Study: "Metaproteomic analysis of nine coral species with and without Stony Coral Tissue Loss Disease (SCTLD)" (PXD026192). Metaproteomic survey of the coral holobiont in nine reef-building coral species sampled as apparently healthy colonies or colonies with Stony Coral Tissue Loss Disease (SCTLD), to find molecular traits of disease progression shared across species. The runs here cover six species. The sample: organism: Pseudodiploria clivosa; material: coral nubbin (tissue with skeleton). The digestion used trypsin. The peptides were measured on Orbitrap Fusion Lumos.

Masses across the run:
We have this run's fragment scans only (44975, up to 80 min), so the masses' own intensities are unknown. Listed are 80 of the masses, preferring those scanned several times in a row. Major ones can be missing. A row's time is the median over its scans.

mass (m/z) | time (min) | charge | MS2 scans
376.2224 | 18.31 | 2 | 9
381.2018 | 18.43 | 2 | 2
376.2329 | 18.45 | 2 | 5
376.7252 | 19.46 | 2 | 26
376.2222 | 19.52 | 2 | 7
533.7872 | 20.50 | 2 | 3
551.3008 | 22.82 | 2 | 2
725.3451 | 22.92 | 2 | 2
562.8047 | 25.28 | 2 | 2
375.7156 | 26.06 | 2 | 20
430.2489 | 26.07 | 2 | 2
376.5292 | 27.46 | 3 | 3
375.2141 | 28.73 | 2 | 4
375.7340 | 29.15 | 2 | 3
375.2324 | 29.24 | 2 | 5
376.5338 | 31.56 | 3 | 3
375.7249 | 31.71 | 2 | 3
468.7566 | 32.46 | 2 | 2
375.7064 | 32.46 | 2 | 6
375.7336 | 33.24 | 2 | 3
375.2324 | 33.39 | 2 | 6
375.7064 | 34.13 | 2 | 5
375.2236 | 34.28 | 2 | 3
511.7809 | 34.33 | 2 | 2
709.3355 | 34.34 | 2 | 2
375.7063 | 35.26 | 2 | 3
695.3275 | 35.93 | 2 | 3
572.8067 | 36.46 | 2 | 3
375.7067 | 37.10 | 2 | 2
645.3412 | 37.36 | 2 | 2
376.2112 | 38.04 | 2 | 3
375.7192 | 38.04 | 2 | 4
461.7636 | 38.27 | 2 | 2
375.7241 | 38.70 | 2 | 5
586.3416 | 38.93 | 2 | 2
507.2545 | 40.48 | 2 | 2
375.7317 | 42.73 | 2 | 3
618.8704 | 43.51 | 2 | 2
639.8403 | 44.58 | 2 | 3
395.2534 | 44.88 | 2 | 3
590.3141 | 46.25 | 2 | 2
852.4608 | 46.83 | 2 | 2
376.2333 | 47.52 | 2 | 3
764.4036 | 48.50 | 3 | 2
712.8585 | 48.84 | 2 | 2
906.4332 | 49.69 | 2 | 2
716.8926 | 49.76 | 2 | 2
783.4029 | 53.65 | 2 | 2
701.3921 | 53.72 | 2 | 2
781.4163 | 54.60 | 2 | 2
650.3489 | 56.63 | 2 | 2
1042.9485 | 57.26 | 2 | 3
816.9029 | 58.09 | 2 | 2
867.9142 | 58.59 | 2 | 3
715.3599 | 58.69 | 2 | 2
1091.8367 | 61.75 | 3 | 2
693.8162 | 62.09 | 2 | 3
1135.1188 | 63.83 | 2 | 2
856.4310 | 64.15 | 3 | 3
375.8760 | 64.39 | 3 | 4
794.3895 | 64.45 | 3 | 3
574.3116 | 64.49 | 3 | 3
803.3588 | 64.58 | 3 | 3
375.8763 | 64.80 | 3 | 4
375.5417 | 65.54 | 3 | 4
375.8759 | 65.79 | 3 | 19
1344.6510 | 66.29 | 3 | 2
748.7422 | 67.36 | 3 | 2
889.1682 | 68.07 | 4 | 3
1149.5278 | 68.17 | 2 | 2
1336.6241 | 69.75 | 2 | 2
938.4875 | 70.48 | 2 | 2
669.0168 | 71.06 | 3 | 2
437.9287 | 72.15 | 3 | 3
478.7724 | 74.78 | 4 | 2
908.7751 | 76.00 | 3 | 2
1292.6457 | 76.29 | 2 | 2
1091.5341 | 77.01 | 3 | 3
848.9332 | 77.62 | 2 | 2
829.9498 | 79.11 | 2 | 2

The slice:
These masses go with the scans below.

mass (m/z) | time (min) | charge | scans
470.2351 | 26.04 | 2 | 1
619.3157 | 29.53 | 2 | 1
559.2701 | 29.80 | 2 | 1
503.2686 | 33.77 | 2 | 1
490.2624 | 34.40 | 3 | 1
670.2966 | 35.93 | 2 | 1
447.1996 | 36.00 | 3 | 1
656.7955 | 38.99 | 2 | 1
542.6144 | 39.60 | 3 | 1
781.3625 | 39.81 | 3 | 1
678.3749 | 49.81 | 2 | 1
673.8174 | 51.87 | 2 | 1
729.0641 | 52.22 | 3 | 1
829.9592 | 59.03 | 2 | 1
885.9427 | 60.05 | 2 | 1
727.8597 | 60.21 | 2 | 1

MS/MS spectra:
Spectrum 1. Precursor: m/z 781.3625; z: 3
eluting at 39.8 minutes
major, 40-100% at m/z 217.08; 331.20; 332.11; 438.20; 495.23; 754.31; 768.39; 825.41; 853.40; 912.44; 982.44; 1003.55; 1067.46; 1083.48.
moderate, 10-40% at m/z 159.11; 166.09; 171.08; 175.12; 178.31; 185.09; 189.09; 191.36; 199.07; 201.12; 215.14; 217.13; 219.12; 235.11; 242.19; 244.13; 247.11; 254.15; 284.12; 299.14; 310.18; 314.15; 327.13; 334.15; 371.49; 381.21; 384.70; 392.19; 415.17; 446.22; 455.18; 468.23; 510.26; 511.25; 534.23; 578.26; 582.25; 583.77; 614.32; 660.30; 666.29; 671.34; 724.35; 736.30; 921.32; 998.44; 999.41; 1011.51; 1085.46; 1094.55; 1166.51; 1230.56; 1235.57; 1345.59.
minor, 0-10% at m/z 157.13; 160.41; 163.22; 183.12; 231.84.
Fragment matches: y3 331.20; y4 446.22; y6 614.32; y7 671.34; y8 768.39; y8^2 384.70; y9 825.41; y10 912.44; y11 1011.51; b5 495.23; b7^2 334.15; b8 754.31; b10 998.44; b11 1085.46; b13^2 666.29; y12-CH4SO 1094.55; b8-H2O 736.30; b11-H2O 1067.46; b11-H2O^2 534.23; b12-H2O 1166.51; b12-H2O^2 583.77; internal VSG 244.13; internal PAD 284.12; internal SGPG 299.14; internal PGPAD 438.20; internal PFSVM(+15.99) 578.26
Best match: SGNHVN(+0.98)GSPFSVM(+15.99)VSGPGPADPSK
Conf.: 0.90

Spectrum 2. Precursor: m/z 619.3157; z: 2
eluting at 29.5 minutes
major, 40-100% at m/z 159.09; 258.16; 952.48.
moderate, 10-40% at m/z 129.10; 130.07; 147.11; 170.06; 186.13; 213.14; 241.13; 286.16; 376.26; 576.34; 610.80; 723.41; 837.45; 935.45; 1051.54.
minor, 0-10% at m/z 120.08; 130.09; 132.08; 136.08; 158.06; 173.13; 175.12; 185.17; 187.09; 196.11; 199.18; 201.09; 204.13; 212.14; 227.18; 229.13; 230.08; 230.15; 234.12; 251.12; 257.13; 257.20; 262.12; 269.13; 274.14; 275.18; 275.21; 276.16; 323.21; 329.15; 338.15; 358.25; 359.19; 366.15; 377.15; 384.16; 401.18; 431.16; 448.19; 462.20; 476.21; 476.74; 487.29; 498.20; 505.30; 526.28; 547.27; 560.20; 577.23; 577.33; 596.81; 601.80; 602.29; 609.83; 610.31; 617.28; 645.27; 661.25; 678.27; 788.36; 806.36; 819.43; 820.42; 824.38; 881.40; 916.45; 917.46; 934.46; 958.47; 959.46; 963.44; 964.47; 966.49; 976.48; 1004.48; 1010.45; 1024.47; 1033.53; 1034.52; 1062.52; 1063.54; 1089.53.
Fragment matches: y1 147.11; y2 275.21; y3 376.26; y4 505.30; y5 576.34; y6 723.41; y7 837.45; y8 952.48; y8^2 476.74; y9 1051.54; y9^2 526.28; b2 286.16; b3 401.18; y1-H2O 129.10; y1-NH3 130.09; y2-H2O 257.20; y3-H2O 358.25; y4-H2O 487.29; y7-NH3 820.42; y8-H2O 934.46; y8-NH3 935.45; y9-H2O 1033.53; y9-NH3 1034.52; b4-NH3 498.20; b5-NH3 645.27; a2 258.16; precursor-H2O^2 610.31; precursor-NH3^2 610.80; internal AE 201.09; internal TK-H2O 212.14; internal DN 230.08; internal TK 230.15; internal NF-CO 234.12; internal NF 262.12; internal VDN 329.15; internal ETK 359.19; internal DNF 377.15; internal DNFA 448.19; internal NFAE 462.20; internal VDNF 476.21; F immonium 120.08; W immonium 159.09
Best match: WVDNFAETKK
Conf.: 0.99

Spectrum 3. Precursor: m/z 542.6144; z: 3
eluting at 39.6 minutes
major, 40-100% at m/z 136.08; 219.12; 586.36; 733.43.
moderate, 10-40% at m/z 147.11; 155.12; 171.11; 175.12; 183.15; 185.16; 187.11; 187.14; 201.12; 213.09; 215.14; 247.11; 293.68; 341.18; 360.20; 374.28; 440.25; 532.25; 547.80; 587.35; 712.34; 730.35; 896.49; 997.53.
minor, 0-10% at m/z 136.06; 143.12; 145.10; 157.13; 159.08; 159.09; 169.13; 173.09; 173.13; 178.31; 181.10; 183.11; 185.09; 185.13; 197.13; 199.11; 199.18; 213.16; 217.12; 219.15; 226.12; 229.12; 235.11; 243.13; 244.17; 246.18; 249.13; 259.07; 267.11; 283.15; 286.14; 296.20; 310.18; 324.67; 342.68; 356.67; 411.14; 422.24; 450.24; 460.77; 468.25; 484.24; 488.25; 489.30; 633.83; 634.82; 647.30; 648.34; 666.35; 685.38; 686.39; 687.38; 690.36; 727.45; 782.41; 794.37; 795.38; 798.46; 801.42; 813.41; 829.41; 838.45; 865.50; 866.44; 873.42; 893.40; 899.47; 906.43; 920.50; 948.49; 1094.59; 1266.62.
Fragment matches: nothing assigned
Best match: no peptide assigned

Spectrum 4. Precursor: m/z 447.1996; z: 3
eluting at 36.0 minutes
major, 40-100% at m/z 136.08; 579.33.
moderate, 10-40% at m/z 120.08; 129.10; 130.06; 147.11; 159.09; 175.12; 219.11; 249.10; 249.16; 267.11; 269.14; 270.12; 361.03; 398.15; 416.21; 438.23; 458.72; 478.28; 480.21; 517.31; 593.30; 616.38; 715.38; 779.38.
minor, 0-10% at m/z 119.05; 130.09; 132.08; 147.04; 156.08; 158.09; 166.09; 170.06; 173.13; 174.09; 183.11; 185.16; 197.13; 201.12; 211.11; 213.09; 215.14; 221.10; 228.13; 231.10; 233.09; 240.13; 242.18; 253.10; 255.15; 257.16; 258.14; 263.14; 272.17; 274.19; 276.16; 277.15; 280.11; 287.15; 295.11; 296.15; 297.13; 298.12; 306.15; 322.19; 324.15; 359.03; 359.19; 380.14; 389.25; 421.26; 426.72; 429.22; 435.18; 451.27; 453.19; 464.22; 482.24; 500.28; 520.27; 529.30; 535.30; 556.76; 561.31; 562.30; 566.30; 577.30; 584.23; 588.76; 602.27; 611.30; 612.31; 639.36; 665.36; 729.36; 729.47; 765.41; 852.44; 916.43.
Fragment matches: y1 147.11; y2 276.16; y4 480.21; y5 593.30; y6 779.38; y7 916.43; y7^2 458.72; y9^2 588.76; b2 295.11; y1-H2O 129.10; y1-NH3 130.09; y2-H2O 258.14; y3-CH4SO 359.19; y4-CH4SO 416.21; y5-CH4SO 529.30; y6-CH4SO 715.38; y7-CH4SO 852.44; y7-CH4SO^2 426.72; y9-CH4SO^2 556.76; a2 267.11; internal MEH-H2O 380.14; internal MEH 398.15; internal EHW-H2O 435.18; internal EHW 453.19; internal MEHW 584.23; Y immonium 136.08; W immonium 159.09
Best match: YMEHWLGM(+15.99)EK
Conf.: 0.98

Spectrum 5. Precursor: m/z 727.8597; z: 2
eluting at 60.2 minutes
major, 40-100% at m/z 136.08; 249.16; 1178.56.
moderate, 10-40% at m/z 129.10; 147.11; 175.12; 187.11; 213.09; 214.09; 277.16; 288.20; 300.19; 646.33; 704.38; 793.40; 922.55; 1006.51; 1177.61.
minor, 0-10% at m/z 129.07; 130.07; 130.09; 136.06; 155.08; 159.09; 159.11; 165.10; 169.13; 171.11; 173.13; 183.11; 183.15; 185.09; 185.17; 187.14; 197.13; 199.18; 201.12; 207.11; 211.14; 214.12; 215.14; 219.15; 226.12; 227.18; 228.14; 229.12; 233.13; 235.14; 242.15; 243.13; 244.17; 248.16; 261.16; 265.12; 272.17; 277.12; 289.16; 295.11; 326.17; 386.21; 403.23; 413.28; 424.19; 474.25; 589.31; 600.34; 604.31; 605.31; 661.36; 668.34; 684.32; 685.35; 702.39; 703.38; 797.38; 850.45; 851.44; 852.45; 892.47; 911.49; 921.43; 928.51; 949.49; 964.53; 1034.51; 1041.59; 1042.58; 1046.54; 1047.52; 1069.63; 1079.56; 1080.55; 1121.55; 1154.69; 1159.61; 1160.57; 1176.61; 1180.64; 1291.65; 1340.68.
Fragment matches: y1 175.12; y2 288.20; y3 403.23; y4 589.31; y5 646.33; y6 793.40; y7 892.47; y8 949.49; y9 1006.51; y10 1121.55; y11 1178.56; y12 1291.65; b2 277.16; y3-NH3 386.21; a2 249.16; internal IG 171.11; internal DL-CO 201.12; internal GGV 214.12; internal DL 229.12; Y immonium 136.08; W immonium 159.09
Best match: YIGDGGVFGWDLR
Conf.: 0.99

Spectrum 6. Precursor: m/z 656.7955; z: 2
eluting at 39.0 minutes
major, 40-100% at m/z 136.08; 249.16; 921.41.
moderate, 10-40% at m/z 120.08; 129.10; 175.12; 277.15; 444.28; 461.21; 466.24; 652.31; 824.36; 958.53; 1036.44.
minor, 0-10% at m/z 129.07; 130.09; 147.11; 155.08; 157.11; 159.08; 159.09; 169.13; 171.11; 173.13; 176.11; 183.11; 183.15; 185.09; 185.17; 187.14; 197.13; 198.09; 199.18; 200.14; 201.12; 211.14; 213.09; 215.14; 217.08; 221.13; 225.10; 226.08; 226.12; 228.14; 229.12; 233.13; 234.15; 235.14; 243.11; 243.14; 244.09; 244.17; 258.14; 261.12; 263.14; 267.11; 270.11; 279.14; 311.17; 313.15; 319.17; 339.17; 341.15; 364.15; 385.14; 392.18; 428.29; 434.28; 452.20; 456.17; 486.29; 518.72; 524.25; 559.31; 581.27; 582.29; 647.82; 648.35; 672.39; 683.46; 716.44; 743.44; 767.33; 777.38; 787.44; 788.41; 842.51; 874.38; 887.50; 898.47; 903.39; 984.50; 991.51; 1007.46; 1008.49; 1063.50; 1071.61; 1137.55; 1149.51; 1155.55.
Fragment matches: y1 175.12; y3 319.17; y4 466.24; y5 581.27; y6 652.31; y7 767.33; y8 824.36; y9 921.41; y9^2 461.21; y10 1036.44; y10^2 518.72; y11 1149.51; b2 277.15; b3 392.18; y1-H2O 157.11; y9-H2O 903.39; y9-H2O^2 452.20; a2 249.16; internal PG 155.08; internal DP-CO 185.09; internal LD-CO 201.12; internal DP 213.09; internal LD 229.12; internal GN(+0.98)A 244.09; internal DPG 270.11; internal PGN(+0.98)A 341.15; internal DPGN(+0.98) 385.14; internal PGN(+0.98)AD 456.17; F immonium 120.08; Y immonium 136.08
Best match: YLDPGN(+0.98)ADFSGR
Conf.: 0.99

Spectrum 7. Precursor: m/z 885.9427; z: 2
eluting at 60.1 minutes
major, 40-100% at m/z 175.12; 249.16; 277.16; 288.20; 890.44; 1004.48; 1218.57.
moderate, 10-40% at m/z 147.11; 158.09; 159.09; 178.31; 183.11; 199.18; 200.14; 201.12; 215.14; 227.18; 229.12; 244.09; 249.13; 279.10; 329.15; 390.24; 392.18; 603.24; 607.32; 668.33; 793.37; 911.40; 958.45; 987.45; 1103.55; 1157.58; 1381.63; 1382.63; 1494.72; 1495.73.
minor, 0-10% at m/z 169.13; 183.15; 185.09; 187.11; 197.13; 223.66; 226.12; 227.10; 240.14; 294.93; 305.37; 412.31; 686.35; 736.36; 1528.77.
Fragment matches: y1 175.12; y2 288.20; y5 607.32; y6 736.36; y7 793.37; y8 890.44; y9 1004.48; y10 1103.55; y11 1218.57; y12 1381.63; y13 1494.72; b2 277.16; b3 390.24; b5 668.33; y1-NH3 158.09; y9-NH3 987.45; a2 249.16; internal LL-CO 199.18; internal N(+0.98)L-CO 201.12; internal LL 227.18; internal N(+0.98)L 229.12; internal GEG 244.09; internal YD 279.10; internal DVN 329.15; internal LYD 392.18; internal PGEGFN(+0.98) 603.24; y12 iso1 1382.63; y13 iso1 1495.73
Best match: YLLYDVNPGEGFN(+0.98)LR
Conf.: 0.99

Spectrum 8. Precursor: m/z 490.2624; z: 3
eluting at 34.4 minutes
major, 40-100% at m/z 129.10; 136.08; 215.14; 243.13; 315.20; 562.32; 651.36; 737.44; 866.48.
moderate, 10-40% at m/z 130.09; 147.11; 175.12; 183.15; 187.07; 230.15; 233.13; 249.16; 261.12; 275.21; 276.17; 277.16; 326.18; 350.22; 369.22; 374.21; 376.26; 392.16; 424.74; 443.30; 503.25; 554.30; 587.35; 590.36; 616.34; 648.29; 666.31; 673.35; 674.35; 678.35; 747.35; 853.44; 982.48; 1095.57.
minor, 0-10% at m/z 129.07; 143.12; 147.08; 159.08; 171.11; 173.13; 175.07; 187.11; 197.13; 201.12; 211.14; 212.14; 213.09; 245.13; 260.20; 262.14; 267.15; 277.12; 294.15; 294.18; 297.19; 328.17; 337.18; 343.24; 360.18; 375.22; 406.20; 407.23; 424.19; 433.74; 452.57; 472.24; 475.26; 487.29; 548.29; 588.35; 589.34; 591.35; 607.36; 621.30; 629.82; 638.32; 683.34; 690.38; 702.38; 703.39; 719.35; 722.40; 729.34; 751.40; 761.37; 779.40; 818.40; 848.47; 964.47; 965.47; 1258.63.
Fragment matches: y1 147.11; y2 275.21; y3 376.26; y5 562.32; y6 690.38; y7 853.44; y8 982.48; y9 1095.57; y9^2 548.29; y10 1258.63; y10^2 629.82; y11^2 678.35; y11^3 452.57; b2 211.14; b3 374.21; b4 487.29; b5 616.34; b6 779.40; b8 964.47; y1-H2O 129.10; y1-NH3 130.09; y6-NH3 673.35; y6-NH3^2 337.18; y8-NH3 965.47; y10-NH3^2 621.30; a2 183.15; internal YIE 406.20; internal PYIE 503.25; internal PYIEY 666.31; Y immonium 136.08
Best match: LPYIEYQGETKK
Conf.: 0.99

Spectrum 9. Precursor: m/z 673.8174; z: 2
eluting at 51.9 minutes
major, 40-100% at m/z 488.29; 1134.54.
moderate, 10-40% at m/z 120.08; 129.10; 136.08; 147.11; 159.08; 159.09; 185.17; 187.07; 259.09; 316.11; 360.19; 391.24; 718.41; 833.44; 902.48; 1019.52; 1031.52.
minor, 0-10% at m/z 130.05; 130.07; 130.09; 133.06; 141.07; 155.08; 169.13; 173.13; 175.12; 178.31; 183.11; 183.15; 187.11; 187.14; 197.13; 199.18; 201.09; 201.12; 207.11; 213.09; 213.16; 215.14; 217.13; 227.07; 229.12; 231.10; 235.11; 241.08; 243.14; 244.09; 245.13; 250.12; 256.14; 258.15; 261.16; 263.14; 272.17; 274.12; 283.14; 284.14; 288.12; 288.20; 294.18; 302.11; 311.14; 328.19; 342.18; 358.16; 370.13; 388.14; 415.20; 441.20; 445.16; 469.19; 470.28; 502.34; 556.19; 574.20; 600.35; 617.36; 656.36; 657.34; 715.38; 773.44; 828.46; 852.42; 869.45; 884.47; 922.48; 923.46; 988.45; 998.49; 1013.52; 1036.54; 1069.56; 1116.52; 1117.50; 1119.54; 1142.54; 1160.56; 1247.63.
Fragment matches: y1 147.11; y2 294.18; y3 391.24; y4 488.29; y6 773.44; y7 902.48; y8 1031.52; y9 1160.56; b2 187.07; b3 316.11; b4 445.16; b5 574.20; y1-H2O 129.10; y1-NH3 130.09; y4-H2O 470.28; y5-NH3 657.34; y7-H2O 884.47; y9-H2O 1142.54; b5-H2O 556.19; a2 159.08; a3 288.12; internal PPF 342.18; internal EEV 358.16; internal EEE-H2O 370.13; internal EEE 388.14; internal EVW 415.20; F immonium 120.08; W immonium 159.09
Best match: DAEEEVWPPFK
Conf.: 0.99

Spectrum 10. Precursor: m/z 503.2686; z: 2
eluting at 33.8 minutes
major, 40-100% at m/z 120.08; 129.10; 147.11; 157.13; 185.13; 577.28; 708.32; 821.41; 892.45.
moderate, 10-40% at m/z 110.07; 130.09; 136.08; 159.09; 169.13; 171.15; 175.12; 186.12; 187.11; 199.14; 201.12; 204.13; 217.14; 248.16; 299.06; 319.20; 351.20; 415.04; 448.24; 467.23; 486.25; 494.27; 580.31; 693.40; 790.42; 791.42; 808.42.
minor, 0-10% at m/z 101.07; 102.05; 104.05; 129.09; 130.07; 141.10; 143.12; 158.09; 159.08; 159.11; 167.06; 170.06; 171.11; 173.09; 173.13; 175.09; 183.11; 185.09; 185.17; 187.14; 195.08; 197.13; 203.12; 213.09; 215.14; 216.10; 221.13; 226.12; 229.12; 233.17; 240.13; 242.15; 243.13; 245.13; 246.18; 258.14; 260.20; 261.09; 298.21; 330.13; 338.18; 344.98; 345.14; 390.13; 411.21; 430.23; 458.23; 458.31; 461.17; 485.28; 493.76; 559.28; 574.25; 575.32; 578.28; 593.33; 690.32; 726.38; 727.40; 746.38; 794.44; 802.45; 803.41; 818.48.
Fragment matches: y1 147.11; y2 248.16; y3 319.20; y4 448.24; y5 577.28; y6 708.32; y7 821.41; y7^2 411.21; y8 892.45; b2 185.13; b3 298.21; y1-H2O 129.10; y1-NH3 130.09; y4-H2O 430.23; y5-H2O 559.28; a2 157.13; precursor-H2O^2 494.27; internal AT 173.09; internal IM-CO 217.14; internal IM 245.13; internal ME 261.09; internal EEA 330.13; internal MEE 390.13; internal MEEA 461.17; E immonium 102.05; M immonium 104.05
Best match: LAIMEEATK
Conf.: 0.99

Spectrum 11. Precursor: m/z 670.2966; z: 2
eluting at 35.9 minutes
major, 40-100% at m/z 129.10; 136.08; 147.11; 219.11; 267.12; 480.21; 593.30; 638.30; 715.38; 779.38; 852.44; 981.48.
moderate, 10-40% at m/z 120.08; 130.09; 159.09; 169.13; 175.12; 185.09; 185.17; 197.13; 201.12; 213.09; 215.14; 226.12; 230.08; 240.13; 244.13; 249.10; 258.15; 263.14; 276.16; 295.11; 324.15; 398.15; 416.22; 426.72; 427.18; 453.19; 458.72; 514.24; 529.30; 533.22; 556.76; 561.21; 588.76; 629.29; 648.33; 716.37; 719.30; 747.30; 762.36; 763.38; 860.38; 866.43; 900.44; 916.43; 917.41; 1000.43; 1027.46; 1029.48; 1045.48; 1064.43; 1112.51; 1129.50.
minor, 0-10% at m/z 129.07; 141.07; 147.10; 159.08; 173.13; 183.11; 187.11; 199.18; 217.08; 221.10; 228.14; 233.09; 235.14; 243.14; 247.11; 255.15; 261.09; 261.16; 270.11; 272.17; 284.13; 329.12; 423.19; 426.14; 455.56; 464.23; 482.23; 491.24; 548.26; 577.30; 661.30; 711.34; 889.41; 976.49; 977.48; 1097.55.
Same neutral mass as scan 4, in a different charge state and at about the same time. Shared peaks include that scan's y1, y2, y4, y5, y6, y7, y7^2 and y9^2.
Fragment matches: y1 147.11; y2 276.16; y3 423.19; y4 480.21; y5 593.30; y6 779.38; y7 916.43; y7^2 458.72; y8 1045.48; y9^2 588.76; b2 295.11; b4 561.21; b5 747.30; b6 860.38; b7 917.41; b8 1064.43; y1-H2O 129.10; y1-NH3 130.09; y2-H2O 258.15; y4-CH4SO 416.22; y5-CH4SO 529.30; y6-CH4SO 715.38; y6-NH3 762.36; y7-CH4SO 852.44; y7-CH4SO^2 426.72; y8-CH4SO 981.48; y8-H2O 1027.46; y8-H2O^2 514.24; y9-CH4SO^2 556.76; a2 267.12; a4 533.22; a5 719.30; precursor-CH4SO^2 638.30; precursor-H2O^2 661.30; internal EHW 453.19; Y immonium 136.08; W immonium 159.09
Best match: YMEHWLGM(+15.99)EK
Conf.: 0.99

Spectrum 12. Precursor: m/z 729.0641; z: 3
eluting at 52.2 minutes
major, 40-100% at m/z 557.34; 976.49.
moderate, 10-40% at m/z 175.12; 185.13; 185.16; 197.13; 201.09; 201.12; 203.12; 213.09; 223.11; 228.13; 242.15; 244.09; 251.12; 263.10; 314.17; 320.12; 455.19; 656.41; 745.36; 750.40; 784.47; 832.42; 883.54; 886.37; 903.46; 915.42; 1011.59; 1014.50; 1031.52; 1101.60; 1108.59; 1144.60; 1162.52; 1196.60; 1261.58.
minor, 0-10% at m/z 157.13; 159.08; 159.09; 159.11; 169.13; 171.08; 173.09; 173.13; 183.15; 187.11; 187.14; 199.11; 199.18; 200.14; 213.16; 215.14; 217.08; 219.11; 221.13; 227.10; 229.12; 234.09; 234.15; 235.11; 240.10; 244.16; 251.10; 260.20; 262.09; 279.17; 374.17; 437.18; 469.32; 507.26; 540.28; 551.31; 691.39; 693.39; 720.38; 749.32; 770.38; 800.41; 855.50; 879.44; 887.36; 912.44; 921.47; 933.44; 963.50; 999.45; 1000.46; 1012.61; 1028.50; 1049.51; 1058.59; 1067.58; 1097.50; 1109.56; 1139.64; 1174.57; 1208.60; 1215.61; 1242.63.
Fragment matches: y1 175.12; y5 557.34; y5^2 279.17; y6 656.41; y7 784.47; y8 883.54; y9 1011.59; b2 185.13; b10 933.44; b12 1174.57; b7-H2O 540.28; b10-H2O 915.42; b11-H2O 1028.50; a2 157.13; a3 244.16
Best match: LASGGATPDYLQQVQVPVVSR
Conf.: 0.99

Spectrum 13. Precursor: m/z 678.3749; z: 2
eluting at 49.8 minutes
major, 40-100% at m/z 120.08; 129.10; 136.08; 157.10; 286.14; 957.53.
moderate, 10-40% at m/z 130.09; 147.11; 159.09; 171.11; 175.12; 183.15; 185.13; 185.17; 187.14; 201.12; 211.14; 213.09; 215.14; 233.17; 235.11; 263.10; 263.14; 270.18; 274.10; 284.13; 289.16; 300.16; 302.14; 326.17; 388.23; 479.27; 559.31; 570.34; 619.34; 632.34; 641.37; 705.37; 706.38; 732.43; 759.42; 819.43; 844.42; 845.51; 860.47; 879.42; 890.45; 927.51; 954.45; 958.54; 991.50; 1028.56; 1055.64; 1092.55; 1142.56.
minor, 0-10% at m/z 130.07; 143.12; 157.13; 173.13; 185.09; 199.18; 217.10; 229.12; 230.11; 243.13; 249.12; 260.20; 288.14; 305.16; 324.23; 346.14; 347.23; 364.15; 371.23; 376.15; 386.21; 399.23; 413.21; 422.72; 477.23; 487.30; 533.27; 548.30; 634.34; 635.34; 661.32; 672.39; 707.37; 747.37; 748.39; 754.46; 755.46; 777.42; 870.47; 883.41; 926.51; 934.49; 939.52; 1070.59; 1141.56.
Fragment matches: y1 147.11; y2 260.20; y3 347.23; y5 559.31; y6 672.39; y7 759.42; y8 860.47; y9 957.53; y9^2 479.27; b2 157.10; b3 286.14; b4 399.23; y1-NH3 130.09; y9-H2O 939.52; b10-H2O 991.50; a2 129.10; a4 371.23; internal LPN(+0.98) 326.17; internal SLPN(+0.98) 413.21
Best match: GVELPTSLPN(+0.98)SLK
Conf.: 0.98

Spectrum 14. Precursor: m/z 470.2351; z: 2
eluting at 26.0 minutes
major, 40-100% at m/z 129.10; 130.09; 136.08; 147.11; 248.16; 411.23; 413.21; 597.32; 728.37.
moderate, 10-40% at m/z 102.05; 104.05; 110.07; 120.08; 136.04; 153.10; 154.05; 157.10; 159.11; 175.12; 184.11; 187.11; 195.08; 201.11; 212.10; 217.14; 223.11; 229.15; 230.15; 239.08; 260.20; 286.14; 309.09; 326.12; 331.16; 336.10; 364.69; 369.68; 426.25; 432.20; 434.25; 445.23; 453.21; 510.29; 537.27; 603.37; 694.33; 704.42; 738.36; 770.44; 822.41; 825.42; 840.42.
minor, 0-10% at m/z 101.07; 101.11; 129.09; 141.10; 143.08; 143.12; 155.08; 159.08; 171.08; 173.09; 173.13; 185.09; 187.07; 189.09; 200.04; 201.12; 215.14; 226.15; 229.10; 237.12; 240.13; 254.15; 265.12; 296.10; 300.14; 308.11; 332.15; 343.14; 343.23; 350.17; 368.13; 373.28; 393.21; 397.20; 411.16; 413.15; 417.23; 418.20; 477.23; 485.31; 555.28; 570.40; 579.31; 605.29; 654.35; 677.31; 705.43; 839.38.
Fragment matches: y1 147.11; y2 248.16; y3 411.23; y4 510.29; y5 597.32; y6 728.37; y6^2 364.69; y7 825.42; y7^2 413.21; b2 212.10; b3 343.14; y1-H2O 129.10; y1-NH3 130.09; y2-H2O 230.15; y3-H2O 393.21; y5-H2O 579.31; b2-NH3 195.08; b3-NH3 326.12; b4-NH3 413.15; a2 184.11; internal SV-CO 159.11; internal SV 187.11; internal PM-CO 201.11; internal PM 229.10; internal YT-CO 237.12; internal YT 265.12; internal SVY 350.17; K immonium 101.11; M immonium 104.05; Y immonium 136.08
Best match: NPMSVYTK
Conf.: 0.99

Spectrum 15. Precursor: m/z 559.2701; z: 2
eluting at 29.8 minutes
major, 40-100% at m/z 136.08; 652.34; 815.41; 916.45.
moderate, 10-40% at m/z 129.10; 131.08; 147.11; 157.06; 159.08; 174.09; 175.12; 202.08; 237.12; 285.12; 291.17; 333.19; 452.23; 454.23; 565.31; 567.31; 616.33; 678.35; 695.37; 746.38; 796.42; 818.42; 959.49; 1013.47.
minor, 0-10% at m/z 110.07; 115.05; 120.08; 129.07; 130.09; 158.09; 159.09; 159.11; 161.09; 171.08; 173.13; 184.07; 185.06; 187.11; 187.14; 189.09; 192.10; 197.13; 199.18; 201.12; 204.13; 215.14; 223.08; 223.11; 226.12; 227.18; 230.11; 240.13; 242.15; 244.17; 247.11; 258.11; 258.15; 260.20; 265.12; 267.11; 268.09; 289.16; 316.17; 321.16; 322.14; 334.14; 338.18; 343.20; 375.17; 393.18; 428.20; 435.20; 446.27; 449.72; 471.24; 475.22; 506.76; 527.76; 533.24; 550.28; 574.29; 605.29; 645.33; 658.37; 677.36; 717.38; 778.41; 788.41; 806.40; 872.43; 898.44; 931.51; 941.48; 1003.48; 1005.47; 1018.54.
Fragment matches: y1 175.12; y2 338.18; y3 452.23; y4 565.31; y5 652.34; y6 815.41; y7 916.45; y8 1003.48; b2 202.08; y1-NH3 158.09; y2-NH3 321.16; y3-NH3 435.20; y7-H2O 898.44; y7-H2O^2 449.72; b2-H2O 184.07; b2-NH3 185.06; b3-H2O 285.12; a2 174.09; internal ST-CO 161.09; internal ST-H2O 171.08; internal SL-CO 173.13; internal ST 189.09; internal SL 201.12; internal TY-CO 237.12; internal TY-H2O 247.11; internal TY 265.12; Y immonium 136.08
Best match: NSTYSLNYR
Conf.: 0.99

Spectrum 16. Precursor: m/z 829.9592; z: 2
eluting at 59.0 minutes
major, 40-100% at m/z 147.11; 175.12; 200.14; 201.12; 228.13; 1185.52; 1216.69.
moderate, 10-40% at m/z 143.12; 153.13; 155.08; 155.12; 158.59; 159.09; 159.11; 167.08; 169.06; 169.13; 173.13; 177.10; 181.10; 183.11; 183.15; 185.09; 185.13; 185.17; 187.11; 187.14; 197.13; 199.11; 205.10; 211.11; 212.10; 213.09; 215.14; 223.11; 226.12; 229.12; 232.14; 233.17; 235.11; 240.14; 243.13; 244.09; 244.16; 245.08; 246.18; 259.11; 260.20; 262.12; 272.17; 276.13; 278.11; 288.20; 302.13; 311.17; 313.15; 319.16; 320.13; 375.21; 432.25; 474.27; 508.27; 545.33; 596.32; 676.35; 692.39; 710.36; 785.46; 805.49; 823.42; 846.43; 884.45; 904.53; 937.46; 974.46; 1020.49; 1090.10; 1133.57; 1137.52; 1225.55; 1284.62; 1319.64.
Fragment matches: y1 147.11; y3 319.16; y4 432.25; y5 545.33; y6 692.39; y7 805.49; y8 904.53; y11 1216.69; b2 228.13; y3-NH3 302.13; b2-NH3 211.11; b3-H2O 311.17; a2 200.14; internal TNP 313.15
Best match: NLTNPNTVIFLIGN(+0.98)K
Conf.: 0.98

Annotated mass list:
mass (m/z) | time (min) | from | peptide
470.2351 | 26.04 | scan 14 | NPMSVYTK
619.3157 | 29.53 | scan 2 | WVDNFAETKK
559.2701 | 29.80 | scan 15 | NSTYSLNYR
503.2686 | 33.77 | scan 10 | LAIMEEATK
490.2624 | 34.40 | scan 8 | LPYIEYQGETKK
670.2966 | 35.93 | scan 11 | YMEHWLGM(+15.99)EK
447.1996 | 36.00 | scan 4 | YMEHWLGM(+15.99)EK
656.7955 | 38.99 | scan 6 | YLDPGN(+0.98)ADFSGR
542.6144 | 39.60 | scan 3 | not assigned
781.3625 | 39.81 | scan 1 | SGNHVN(+0.98)GSPFSVM(+15.99)VSGPGPADPSK
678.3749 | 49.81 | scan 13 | GVELPTSLPN(+0.98)SLK
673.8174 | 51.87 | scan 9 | DAEEEVWPPFK
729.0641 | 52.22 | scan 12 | LASGGATPDYLQQVQVPVVSR
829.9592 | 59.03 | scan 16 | NLTNPNTVIFLIGN(+0.98)K
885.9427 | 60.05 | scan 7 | YLLYDVNPGEGFN(+0.98)LR
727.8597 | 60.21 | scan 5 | YIGDGGVFGWDLR